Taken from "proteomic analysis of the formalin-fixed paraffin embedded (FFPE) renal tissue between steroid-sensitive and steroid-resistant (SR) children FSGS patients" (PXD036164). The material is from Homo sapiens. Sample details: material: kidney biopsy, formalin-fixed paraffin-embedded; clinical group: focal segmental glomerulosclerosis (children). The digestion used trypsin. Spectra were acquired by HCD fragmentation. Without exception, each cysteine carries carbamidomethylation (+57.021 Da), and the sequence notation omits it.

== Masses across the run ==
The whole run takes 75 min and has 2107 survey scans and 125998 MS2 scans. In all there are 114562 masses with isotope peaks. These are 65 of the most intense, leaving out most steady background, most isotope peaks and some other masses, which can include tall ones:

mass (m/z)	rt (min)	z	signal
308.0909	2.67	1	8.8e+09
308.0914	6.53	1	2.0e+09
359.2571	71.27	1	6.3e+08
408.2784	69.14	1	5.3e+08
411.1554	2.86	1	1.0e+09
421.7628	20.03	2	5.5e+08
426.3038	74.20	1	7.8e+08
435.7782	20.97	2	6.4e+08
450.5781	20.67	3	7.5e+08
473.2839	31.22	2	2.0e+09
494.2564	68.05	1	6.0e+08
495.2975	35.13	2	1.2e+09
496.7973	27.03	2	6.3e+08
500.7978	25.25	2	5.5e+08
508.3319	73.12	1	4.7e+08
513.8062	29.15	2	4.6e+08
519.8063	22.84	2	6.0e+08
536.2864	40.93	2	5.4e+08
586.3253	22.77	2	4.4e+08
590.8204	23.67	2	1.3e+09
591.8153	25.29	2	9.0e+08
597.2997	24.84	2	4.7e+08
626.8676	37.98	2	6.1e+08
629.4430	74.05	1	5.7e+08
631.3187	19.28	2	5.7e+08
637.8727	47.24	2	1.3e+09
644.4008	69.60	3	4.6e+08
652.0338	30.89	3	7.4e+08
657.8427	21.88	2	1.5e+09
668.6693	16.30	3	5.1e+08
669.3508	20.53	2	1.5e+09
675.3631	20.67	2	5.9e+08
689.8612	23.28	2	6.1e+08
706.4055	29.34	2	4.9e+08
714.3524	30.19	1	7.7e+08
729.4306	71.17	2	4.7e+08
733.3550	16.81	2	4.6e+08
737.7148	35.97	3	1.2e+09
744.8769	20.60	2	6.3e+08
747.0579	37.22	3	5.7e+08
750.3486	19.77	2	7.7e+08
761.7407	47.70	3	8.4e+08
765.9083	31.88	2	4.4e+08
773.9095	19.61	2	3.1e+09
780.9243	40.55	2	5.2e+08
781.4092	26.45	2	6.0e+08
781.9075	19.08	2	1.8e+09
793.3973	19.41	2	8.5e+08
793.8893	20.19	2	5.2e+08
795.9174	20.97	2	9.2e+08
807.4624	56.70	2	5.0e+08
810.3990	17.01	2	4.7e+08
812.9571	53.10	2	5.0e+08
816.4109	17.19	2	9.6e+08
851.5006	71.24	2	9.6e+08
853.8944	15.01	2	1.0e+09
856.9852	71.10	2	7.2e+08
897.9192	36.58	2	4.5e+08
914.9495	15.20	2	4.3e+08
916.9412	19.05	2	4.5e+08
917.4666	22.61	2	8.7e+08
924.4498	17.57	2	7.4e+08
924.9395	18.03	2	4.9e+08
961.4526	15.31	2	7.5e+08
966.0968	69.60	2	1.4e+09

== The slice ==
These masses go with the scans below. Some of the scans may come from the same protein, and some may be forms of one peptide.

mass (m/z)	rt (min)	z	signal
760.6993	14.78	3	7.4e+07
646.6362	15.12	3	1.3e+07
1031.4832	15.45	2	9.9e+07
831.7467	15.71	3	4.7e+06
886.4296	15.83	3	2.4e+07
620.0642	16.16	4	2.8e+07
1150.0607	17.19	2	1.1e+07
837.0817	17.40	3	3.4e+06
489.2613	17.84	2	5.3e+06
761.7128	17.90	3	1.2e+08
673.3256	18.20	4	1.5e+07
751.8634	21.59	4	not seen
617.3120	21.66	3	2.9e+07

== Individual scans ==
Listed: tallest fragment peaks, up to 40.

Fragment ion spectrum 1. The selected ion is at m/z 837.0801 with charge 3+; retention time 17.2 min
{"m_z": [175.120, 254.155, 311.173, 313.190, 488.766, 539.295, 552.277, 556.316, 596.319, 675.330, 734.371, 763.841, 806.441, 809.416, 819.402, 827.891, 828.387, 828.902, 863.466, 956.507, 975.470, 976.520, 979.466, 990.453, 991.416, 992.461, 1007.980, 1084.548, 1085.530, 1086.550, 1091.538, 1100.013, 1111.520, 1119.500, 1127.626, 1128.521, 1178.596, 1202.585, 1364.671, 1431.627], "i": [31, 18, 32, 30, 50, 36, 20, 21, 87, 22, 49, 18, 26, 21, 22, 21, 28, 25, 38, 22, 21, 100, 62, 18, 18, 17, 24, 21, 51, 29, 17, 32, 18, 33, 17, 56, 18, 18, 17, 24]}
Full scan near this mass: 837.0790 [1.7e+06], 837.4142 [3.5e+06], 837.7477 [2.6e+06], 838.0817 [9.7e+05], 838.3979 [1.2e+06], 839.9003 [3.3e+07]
Peaks accounted for: {"175.120": "y(1)", "254.155": "b(3)", "311.173": "b(4)", "539.295": "y(5)", "552.277": "b(7)", "596.319": "y(6)", "828.902": "y(17)-H2O++", "979.466": "y(20)++", "1007.980": "y(21)++", "1100.013": "y(23)++", "1111.520": "b(25)++", "1128.521": "y(24)++"}
Proposed peptides:
1) GPVGPSGP[Oxidation]P[Oxidation]GKDGTSGHP[Oxidation]GP[Oxidation]IGPPGP[Oxidation]R: speculative
2) GPVGPSGP[Oxidation]P[Oxidation]GKDGTSGHP[Oxidation]GP[Oxidation]IGP[Oxidation]PGPR: speculative
The site of the modification is ambiguous.
Protein: Collagen alpha-1(III) chain (COL3A1, P02461), if the peptide is right

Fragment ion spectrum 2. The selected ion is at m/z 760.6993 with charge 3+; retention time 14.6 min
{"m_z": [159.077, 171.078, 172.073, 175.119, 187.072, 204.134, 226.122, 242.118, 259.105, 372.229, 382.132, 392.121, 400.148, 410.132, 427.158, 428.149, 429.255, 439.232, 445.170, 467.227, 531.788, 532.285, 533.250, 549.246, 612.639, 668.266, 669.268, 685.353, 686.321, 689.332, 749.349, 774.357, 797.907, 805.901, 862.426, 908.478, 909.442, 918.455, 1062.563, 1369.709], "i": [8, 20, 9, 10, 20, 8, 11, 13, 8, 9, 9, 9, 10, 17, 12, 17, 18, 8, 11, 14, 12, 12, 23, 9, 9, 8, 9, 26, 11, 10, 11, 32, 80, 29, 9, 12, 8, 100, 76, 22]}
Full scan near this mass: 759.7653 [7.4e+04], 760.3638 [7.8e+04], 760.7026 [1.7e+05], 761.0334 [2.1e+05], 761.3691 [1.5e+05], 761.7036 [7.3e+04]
Peaks accounted for: {"159.077": "a(2)", "171.078": "P[Oxidation]G internal", "172.073": "NG internal", "187.072": "b(2)", "204.134": "y(2)", "226.122": "GAP internal", "259.105": "NGS internal", "372.229": "y(4)", "427.158": "b(5)-H2O", "428.149": "b(5)-NH3", "429.255": "y(5)", "445.170": "b(5)", "467.227": "P[Oxidation]GAPGA internal", "531.788": "y(12)++", "532.285": "y(12)++ 13C", "533.250": "PGAP[Oxidation]GH internal", "668.266": "b(8)-H2O", "685.353": "y(15)++", "797.907": "y(18)++", "918.455": "y(21)++", "1062.563": "y(12)", "1369.709": "y(15)"}
Proposed peptides:
1) GENGSP[Oxidation]GAPGAP[Oxidation]GHP[Oxidation]GPP[Oxidation]GPVGPAGK: speculative
2) GENGSP[Oxidation]GAPGAP[Oxidation]GHPGP[Oxidation]P[Oxidation]GPVGPAGK: speculative
3) GENGSP[Oxidation]GAPGAP[Oxidation]GHPGPP[Oxidation]GP[Oxidation]VGPAGK: speculative
The site of the modification is ambiguous.
Protein: Collagen alpha-1(III) chain (COL3A1, P02461), if the peptide is right

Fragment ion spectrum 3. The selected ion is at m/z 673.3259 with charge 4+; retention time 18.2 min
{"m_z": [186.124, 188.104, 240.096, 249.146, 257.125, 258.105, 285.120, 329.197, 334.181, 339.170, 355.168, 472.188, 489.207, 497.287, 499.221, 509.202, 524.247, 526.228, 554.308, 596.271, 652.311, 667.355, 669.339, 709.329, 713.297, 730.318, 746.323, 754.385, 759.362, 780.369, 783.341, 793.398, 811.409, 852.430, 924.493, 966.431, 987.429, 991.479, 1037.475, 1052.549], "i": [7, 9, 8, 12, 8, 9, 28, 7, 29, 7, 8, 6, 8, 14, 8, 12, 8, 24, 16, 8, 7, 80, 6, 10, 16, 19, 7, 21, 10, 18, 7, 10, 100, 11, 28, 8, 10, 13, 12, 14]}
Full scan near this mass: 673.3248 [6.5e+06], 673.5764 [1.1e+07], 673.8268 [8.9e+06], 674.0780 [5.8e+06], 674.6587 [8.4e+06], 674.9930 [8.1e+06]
Peaks accounted for: {"249.146": "y(5)++", "257.125": "QQ internal", "285.120": "P[Oxidation]GN internal", "329.197": "y(3)", "334.181": "y(7)++", "339.170": "P[Oxidation]GPA internal", "472.188": "b(5)-NH3", "489.207": "b(5)", "497.287": "y(5)", "524.247": "P[Oxidation]GPAGQ internal", "526.228": "P[Oxidation]GNP[Oxidation]GA internal", "554.308": "y(6)", "667.355": "y(7)", "713.297": "b(8)-NH3", "730.318": "b(8)", "754.385": "y(8)", "793.398": "y(9)-H2O", "811.409": "y(9)", "852.430": "y(19)++", "924.493": "y(10)", "987.429": "b(11)", "1052.549": "y(12)"}
Proposed peptides:
1) GFP[Oxidation]GNP[Oxidation]GAP[Oxidation]GSP[Oxidation]GPAGQQGAIGSP[Oxidation]GPAGPR: speculative
Protein: Collagen alpha-1(III) chain (COL3A1, P02461), if the peptide is right

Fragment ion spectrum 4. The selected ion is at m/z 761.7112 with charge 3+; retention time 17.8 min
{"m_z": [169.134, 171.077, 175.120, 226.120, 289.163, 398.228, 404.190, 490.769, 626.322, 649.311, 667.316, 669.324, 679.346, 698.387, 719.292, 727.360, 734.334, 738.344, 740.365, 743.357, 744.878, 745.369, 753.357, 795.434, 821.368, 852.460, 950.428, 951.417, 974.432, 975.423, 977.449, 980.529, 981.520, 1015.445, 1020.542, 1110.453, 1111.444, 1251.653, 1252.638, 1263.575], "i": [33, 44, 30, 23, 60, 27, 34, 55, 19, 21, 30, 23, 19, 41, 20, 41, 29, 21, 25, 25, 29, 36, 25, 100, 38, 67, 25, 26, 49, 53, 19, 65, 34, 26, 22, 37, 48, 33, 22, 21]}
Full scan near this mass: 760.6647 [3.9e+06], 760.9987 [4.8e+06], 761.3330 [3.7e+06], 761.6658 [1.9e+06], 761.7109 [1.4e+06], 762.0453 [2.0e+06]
Peaks accounted for: {"226.120": "AGP internal", "398.228": "y(8)++", "667.316": "b(8)", "698.387": "y(7)", "738.344": "b(9)", "744.878": "y(17)++", "795.434": "y(8)", "852.460": "y(9)", "1020.542": "y(11)", "1263.575": "b(16)"}
Proposed peptides:
1) GEGGPP[Oxidation]GVAGPP[Oxidation]GGSGPAGPP[Oxidation]GPQGVK: speculative
Protein: Collagen alpha-1(III) chain (COL3A1, P02461), if the peptide is right

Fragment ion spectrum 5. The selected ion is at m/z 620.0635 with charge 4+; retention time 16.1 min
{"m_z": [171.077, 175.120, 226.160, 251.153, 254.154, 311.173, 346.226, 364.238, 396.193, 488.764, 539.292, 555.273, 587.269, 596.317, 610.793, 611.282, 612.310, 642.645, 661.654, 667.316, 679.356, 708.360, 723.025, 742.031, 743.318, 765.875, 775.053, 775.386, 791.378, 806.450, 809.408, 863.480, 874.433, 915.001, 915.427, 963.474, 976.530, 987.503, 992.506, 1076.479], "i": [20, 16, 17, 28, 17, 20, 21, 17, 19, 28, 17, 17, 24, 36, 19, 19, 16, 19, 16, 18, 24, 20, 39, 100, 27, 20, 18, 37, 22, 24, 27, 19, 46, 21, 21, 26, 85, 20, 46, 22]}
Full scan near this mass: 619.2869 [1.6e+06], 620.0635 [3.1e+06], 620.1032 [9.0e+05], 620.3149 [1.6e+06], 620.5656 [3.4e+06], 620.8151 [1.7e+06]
Peaks accounted for: {"171.077": "P[Oxidation]G internal", "175.120": "y(1)", "254.154": "b(3)", "311.173": "b(4)", "488.764": "y(10)++", "539.292": "y(5)", "596.317": "y(6)", "610.793": "b(14)++", "642.645": "y(20)+++", "661.654": "y(21)+++", "708.360": "y(15)++", "723.025": "y(23)+++", "742.031": "y(24)+++", "765.875": "y(16)++", "775.053": "y(25)+++", "775.386": "y(25)+++ 13C", "806.450": "y(8)", "863.480": "y(9)", "963.474": "y(20)++", "976.530": "y(10)"}
Proposed peptides:
1) GPVGPSGPP[Oxidation]GKDGTSGHP[Oxidation]GPIGPP[Oxidation]GPR: tentative
Protein: Collagen alpha-1(III) chain (COL3A1, P02461), if the peptide is right

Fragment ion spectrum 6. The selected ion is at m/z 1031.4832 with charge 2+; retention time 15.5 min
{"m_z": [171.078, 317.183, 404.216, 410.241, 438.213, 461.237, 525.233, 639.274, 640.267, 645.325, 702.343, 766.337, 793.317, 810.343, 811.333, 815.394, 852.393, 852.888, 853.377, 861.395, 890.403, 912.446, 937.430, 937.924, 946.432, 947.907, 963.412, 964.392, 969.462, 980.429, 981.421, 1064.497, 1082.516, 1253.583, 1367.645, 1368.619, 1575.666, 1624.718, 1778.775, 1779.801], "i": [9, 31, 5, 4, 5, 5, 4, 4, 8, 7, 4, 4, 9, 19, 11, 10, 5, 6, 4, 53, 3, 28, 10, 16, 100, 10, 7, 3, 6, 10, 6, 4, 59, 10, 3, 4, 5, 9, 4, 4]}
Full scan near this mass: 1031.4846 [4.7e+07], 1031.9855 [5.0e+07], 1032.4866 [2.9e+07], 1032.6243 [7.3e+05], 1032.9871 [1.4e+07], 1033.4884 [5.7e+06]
Peaks accounted for: {"171.078": "P[Oxidation]G internal", "317.183": "y(3)", "404.216": "y(4)", "461.237": "y(5)", "525.233": "P[Oxidation]GPP[Oxidation]GS internal", "645.325": "y(7)", "702.343": "y(8)", "815.394": "y(9)", "852.393": "y(19)-H2O++", "852.888": "y(19)-NH3++", "861.395": "y(19)++", "912.446": "y(10)", "937.430": "y(21)-H2O++", "937.924": "y(21)-NH3++", "946.432": "y(21)++", "963.412": "b(11)-NH3", "969.462": "y(11)", "1064.497": "y(12)-H2O", "1082.516": "y(12)", "1253.583": "y(14)", "1624.718": "y(18)"}
Proposed peptides:
1) GLP[Oxidation]GPP[Oxidation]GSNGNP[Oxidation]GPP[Oxidation]GPSGSP[Oxidation]GK: fair
Protein: Collagen alpha-1(III) chain (COL3A1, P02461), if the peptide is right

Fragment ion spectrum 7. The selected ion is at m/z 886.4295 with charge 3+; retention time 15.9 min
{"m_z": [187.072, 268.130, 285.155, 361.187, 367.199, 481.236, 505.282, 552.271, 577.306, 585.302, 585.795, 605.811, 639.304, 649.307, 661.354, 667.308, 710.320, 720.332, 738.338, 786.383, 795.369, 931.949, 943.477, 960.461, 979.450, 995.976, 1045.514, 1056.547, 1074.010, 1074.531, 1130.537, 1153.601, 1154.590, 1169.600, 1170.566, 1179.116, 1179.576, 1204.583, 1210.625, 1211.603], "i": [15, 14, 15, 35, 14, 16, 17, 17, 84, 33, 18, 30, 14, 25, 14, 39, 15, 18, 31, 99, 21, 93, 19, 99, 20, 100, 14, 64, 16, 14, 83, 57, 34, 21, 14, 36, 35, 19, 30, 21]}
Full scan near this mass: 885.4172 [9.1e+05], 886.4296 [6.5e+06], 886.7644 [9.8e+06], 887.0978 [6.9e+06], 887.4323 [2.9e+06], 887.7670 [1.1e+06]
Peaks accounted for: nothing assigned
Proposed peptides: none found

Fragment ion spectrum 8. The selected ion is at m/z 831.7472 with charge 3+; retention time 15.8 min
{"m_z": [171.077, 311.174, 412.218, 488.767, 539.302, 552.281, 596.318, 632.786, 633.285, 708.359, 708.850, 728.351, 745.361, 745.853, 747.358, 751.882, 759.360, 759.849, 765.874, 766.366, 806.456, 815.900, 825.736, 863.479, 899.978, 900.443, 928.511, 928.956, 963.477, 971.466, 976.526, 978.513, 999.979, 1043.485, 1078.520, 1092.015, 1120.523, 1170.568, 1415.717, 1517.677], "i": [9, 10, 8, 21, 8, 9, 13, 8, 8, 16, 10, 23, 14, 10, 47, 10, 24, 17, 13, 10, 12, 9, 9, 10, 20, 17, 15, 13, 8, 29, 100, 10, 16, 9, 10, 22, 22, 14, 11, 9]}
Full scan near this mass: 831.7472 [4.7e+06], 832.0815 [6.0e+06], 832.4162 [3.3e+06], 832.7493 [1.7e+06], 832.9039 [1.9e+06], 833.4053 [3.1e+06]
Peaks accounted for: {"171.077": "GP[Oxidation] internal", "311.174": "b(4)", "412.218": "P[Oxidation]P[Oxidation]GK internal", "488.767": "y(10)++", "539.302": "y(5)", "552.281": "b(7)", "596.318": "y(6)", "708.359": "y(15)++", "759.360": "b(17)++", "765.874": "y(16)++", "806.456": "y(8)", "825.736": "precursor-H2O+++", "863.479": "y(9)", "963.477": "b(11)", "971.466": "y(20)++", "976.526": "y(10)", "999.979": "y(21)++", "1043.485": "y(22)++", "1078.520": "b(12)", "1092.015": "y(23)++", "1120.523": "y(24)++", "1415.717": "y(15)", "1517.677": "b(17)"}
Proposed peptides:
1) GPVGPSGP[Oxidation]P[Oxidation]GKDGTSGHP[Oxidation]GPIGPP[Oxidation]GPR: speculative
Protein: Collagen alpha-1(III) chain (COL3A1, P02461), if the peptide is right

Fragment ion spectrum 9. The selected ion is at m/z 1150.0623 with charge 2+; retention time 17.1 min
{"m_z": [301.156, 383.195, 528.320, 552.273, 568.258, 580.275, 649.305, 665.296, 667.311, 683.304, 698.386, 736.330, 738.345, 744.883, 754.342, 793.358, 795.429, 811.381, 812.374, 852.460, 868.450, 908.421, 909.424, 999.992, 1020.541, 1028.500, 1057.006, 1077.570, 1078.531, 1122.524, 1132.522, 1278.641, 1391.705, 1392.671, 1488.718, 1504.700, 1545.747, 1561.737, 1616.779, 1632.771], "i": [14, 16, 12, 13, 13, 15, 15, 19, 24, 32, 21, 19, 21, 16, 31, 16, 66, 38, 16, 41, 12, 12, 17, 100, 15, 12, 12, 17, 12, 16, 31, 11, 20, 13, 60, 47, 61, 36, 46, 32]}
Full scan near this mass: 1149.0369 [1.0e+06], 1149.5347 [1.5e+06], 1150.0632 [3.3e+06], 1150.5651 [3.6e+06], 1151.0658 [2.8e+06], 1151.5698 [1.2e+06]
Peaks accounted for: {"383.195": "P[Oxidation]P[Oxidation]GV internal", "528.320": "y(5)", "665.296": "b(8)-H2O", "683.304": "b(8)", "698.386": "y(7)", "736.330": "b(9)-H2O", "744.883": "y(17)++", "754.342": "b(9)", "793.358": "b(10)-H2O", "795.429": "y(8)", "852.460": "y(9)", "908.421": "b(11)", "999.992": "y(23)++", "1020.541": "y(11)", "1028.500": "y(24)++", "1057.006": "y(25)++", "1077.570": "y(12)", "1278.641": "y(15)", "1391.705": "y(16)", "1488.718": "y(17)", "1545.747": "y(18)", "1616.779": "y(19)"}
Proposed peptides:
1) GEGGP[Oxidation]P[Oxidation]GVAGPP[Oxidation]GGSGPAGPP[Oxidation]GPQGVK: fair
Protein: Collagen alpha-1(III) chain (COL3A1, P02461), if the peptide is right

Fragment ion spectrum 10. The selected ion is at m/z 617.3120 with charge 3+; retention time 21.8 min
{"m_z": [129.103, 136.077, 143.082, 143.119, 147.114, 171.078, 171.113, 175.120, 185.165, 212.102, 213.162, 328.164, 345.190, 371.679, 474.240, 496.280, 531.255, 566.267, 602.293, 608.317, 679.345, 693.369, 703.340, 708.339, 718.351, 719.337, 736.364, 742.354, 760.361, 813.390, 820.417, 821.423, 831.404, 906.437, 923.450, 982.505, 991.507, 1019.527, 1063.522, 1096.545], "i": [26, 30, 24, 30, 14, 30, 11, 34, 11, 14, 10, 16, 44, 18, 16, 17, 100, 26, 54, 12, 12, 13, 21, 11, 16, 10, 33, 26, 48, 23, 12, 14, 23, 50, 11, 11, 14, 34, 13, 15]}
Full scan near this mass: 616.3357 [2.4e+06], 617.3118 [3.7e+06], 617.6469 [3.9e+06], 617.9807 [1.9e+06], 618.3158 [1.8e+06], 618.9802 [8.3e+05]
Peaks accounted for: {"143.082": "a(2)", "143.119": "GL-CO internal", "171.078": "b(2)", "171.113": "GL internal", "175.120": "y(1)", "328.164": "y(3)-NH3", "345.190": "y(3)", "371.679": "y(8)-H2O++", "474.240": "y(4)", "531.255": "y(5)", "566.267": "b(6)", "602.293": "y(6)", "703.340": "y(7)", "718.351": "b(8)-H2O", "719.337": "b(8)-NH3", "736.364": "b(8)", "742.354": "y(8)-H2O", "760.361": "y(8)", "813.390": "y(9)-H2O", "831.404": "y(9)", "906.437": "b(10)", "1019.527": "b(11)", "1096.545": "y(12)-H2O"}
Proposed peptides:
1) GP[Oxidation]P[Oxidation]GPQGLP[Oxidation]GLAGTAGEP[Oxidation]GR: tentative
2) GPP[Oxidation]GP[Oxidation]QGLP[Oxidation]GLAGTAGEP[Oxidation]GR: speculative
The site of the modification is ambiguous.
Protein: Collagen alpha-1(III) chain (COL3A1, P02461), if the peptide is right

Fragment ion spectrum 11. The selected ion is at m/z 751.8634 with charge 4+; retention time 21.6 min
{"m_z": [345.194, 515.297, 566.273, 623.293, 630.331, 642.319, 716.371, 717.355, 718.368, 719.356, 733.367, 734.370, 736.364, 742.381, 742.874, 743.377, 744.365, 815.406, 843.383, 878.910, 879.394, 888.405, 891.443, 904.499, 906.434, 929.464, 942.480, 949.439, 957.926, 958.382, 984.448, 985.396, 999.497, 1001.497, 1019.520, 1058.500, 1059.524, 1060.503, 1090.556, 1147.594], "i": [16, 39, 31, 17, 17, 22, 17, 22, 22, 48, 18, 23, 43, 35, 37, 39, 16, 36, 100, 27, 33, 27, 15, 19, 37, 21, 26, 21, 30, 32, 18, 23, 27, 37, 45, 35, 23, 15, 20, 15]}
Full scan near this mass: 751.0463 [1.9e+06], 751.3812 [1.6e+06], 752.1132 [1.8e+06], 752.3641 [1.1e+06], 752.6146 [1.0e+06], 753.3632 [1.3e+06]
Peaks accounted for: {"345.194": "y(3)", "515.297": "y(5)", "623.293": "b(7)", "630.331": "y(6)", "717.355": "y(7)", "718.368": "b(8)-H2O", "719.356": "y(23)+++", "736.364": "b(8)", "843.383": "y(17)++", "878.910": "y(18)++", "888.405": "b(10)-H2O", "906.434": "b(10)", "949.439": "y(20)-NH3++", "957.926": "y(20)++", "984.448": "y(10)-NH3", "1001.497": "b(11)-H2O", "1019.520": "b(11)", "1058.500": "y(11)", "1059.524": "b(23)++", "1090.556": "b(12)", "1147.594": "b(13)"}
Proposed peptides:
1) GP[Oxidation]P[Oxidation]GPQGLP[Oxidation]GLAGTAGEP[Oxidation]GRDGNP[Oxidation]GSDGLP[Oxidation]GR: speculative
2) GPP[Oxidation]GP[Oxidation]QGLP[Oxidation]GLAGTAGEP[Oxidation]GRDGNP[Oxidation]GSDGLP[Oxidation]GR: speculative
The site of the modification is ambiguous.
Protein: Collagen alpha-1(III) chain (COL3A1, P02461), if the peptide is right

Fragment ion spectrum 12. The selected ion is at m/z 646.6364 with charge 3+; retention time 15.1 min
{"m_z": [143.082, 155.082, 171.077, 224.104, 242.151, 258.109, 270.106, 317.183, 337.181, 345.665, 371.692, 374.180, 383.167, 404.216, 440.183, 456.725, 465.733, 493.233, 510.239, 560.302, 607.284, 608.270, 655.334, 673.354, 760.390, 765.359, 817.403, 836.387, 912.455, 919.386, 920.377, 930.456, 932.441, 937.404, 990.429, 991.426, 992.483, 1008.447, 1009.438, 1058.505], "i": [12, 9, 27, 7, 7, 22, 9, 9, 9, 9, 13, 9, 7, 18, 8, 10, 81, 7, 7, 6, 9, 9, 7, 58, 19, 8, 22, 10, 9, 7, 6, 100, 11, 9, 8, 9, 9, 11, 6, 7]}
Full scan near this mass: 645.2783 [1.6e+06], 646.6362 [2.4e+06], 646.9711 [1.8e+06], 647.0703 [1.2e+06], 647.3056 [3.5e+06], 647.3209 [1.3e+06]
Peaks accounted for: {"143.082": "P[Oxidation]G-CO internal", "155.082": "GP internal", "171.077": "P[Oxidation]G internal", "242.151": "y(2)-H2O", "258.109": "P[Oxidation]GS internal", "270.106": "b(3)", "317.183": "y(3)", "337.181": "y(7)++", "371.692": "y(8)-H2O++", "404.216": "y(4)", "440.183": "b(5)", "456.725": "y(10)-H2O++", "465.733": "y(10)++", "560.302": "y(6)", "608.270": "b(7)", "673.354": "y(7)", "760.390": "y(8)", "817.403": "y(9)", "912.455": "y(10)-H2O", "919.386": "b(11)-H2O", "920.377": "b(11)-NH3", "930.456": "y(10)", "937.404": "b(11)", "990.429": "b(12)-H2O", "991.426": "b(12)-H2O 13C", "1008.447": "b(12)", "1058.505": "y(12)"}
Proposed peptides:
1) DGPP[Oxidation]GPAGNTGAP[Oxidation]GSP[Oxidation]GVSGP[Oxidation]K: fair
Protein: Collagen alpha-1(III) chain (COL3A1, P02461), if the peptide is right

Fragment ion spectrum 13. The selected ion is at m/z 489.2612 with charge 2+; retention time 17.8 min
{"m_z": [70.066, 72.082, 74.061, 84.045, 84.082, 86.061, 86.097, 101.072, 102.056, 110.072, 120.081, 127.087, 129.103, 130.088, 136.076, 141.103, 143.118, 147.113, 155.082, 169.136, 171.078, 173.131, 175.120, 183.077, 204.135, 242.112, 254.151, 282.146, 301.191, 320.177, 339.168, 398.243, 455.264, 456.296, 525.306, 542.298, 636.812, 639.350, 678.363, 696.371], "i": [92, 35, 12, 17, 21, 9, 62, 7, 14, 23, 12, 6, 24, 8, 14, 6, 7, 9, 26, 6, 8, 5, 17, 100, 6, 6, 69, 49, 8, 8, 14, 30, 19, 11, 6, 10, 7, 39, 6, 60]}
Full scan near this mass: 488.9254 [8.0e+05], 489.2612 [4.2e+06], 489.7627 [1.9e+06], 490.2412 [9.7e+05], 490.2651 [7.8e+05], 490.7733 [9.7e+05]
Peaks accounted for: {"70.066": "P immonium", "72.082": "V immonium", "84.082": "K-NH3 immonium", "129.103": "y(1)-H2O", "130.088": "y(1)-NH3", "147.113": "y(1)", "155.082": "a(2)", "183.077": "b(2)", "204.135": "y(2)", "254.151": "a(3)", "282.146": "b(3)", "301.191": "y(3)", "320.177": "y(7)++", "339.168": "b(4)", "398.243": "y(4)", "455.264": "y(5)", "542.298": "y(6)", "639.350": "y(7)", "678.363": "y(8)-H2O", "696.371": "y(8)"}
Proposed peptides:
1) [Formyl]-GPVGPSGPPGK: good
Protein: Collagen alpha-1(III) chain (COL3A1, P02461)

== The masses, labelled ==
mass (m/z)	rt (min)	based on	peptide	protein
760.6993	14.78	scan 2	GENGSP[Oxidation]GAPGAP[Oxidation]GHP[Oxidation]GPP[Oxidation]GPVGPAGK (only a guess)	COL3A1, if the peptide is right
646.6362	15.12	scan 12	DGPP[Oxidation]GPAGNTGAP[Oxidation]GSP[Oxidation]GVSGP[Oxidation]K (uncertain)	COL3A1, if the peptide is right
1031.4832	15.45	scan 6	GLP[Oxidation]GPP[Oxidation]GSNGNP[Oxidation]GPP[Oxidation]GPSGSP[Oxidation]GK (uncertain)	COL3A1, if the peptide is right
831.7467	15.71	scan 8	GPVGPSGP[Oxidation]P[Oxidation]GKDGTSGHP[Oxidation]GPIGPP[Oxidation]GPR (only a guess)	COL3A1, if the peptide is right
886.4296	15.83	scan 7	unassigned	-
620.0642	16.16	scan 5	GPVGPSGPP[Oxidation]GKDGTSGHP[Oxidation]GPIGPP[Oxidation]GPR (uncertain)	COL3A1, if the peptide is right
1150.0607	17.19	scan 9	GEGGP[Oxidation]P[Oxidation]GVAGPP[Oxidation]GGSGPAGPP[Oxidation]GPQGVK (uncertain)	COL3A1, if the peptide is right
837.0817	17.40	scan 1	GPVGPSGP[Oxidation]P[Oxidation]GKDGTSGHP[Oxidation]GP[Oxidation]IGPPGP[Oxidation]R (only a guess)	COL3A1, if the peptide is right
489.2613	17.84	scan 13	[Formyl]-GPVGPSGPPGK	COL3A1
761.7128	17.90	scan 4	GEGGPP[Oxidation]GVAGPP[Oxidation]GGSGPAGPP[Oxidation]GPQGVK (only a guess)	COL3A1, if the peptide is right
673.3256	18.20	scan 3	GFP[Oxidation]GNP[Oxidation]GAP[Oxidation]GSP[Oxidation]GPAGQQGAIGSP[Oxidation]GPAGPR (only a guess)	COL3A1, if the peptide is right
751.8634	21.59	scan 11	GP[Oxidation]P[Oxidation]GPQGLP[Oxidation]GLAGTAGEP[Oxidation]GRDGNP[Oxidation]GSDGLP[Oxidation]GR (only a guess)	COL3A1, if the peptide is right
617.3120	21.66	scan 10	GP[Oxidation]P[Oxidation]GPQGLP[Oxidation]GLAGTAGEP[Oxidation]GR (uncertain)	COL3A1, if the peptide is right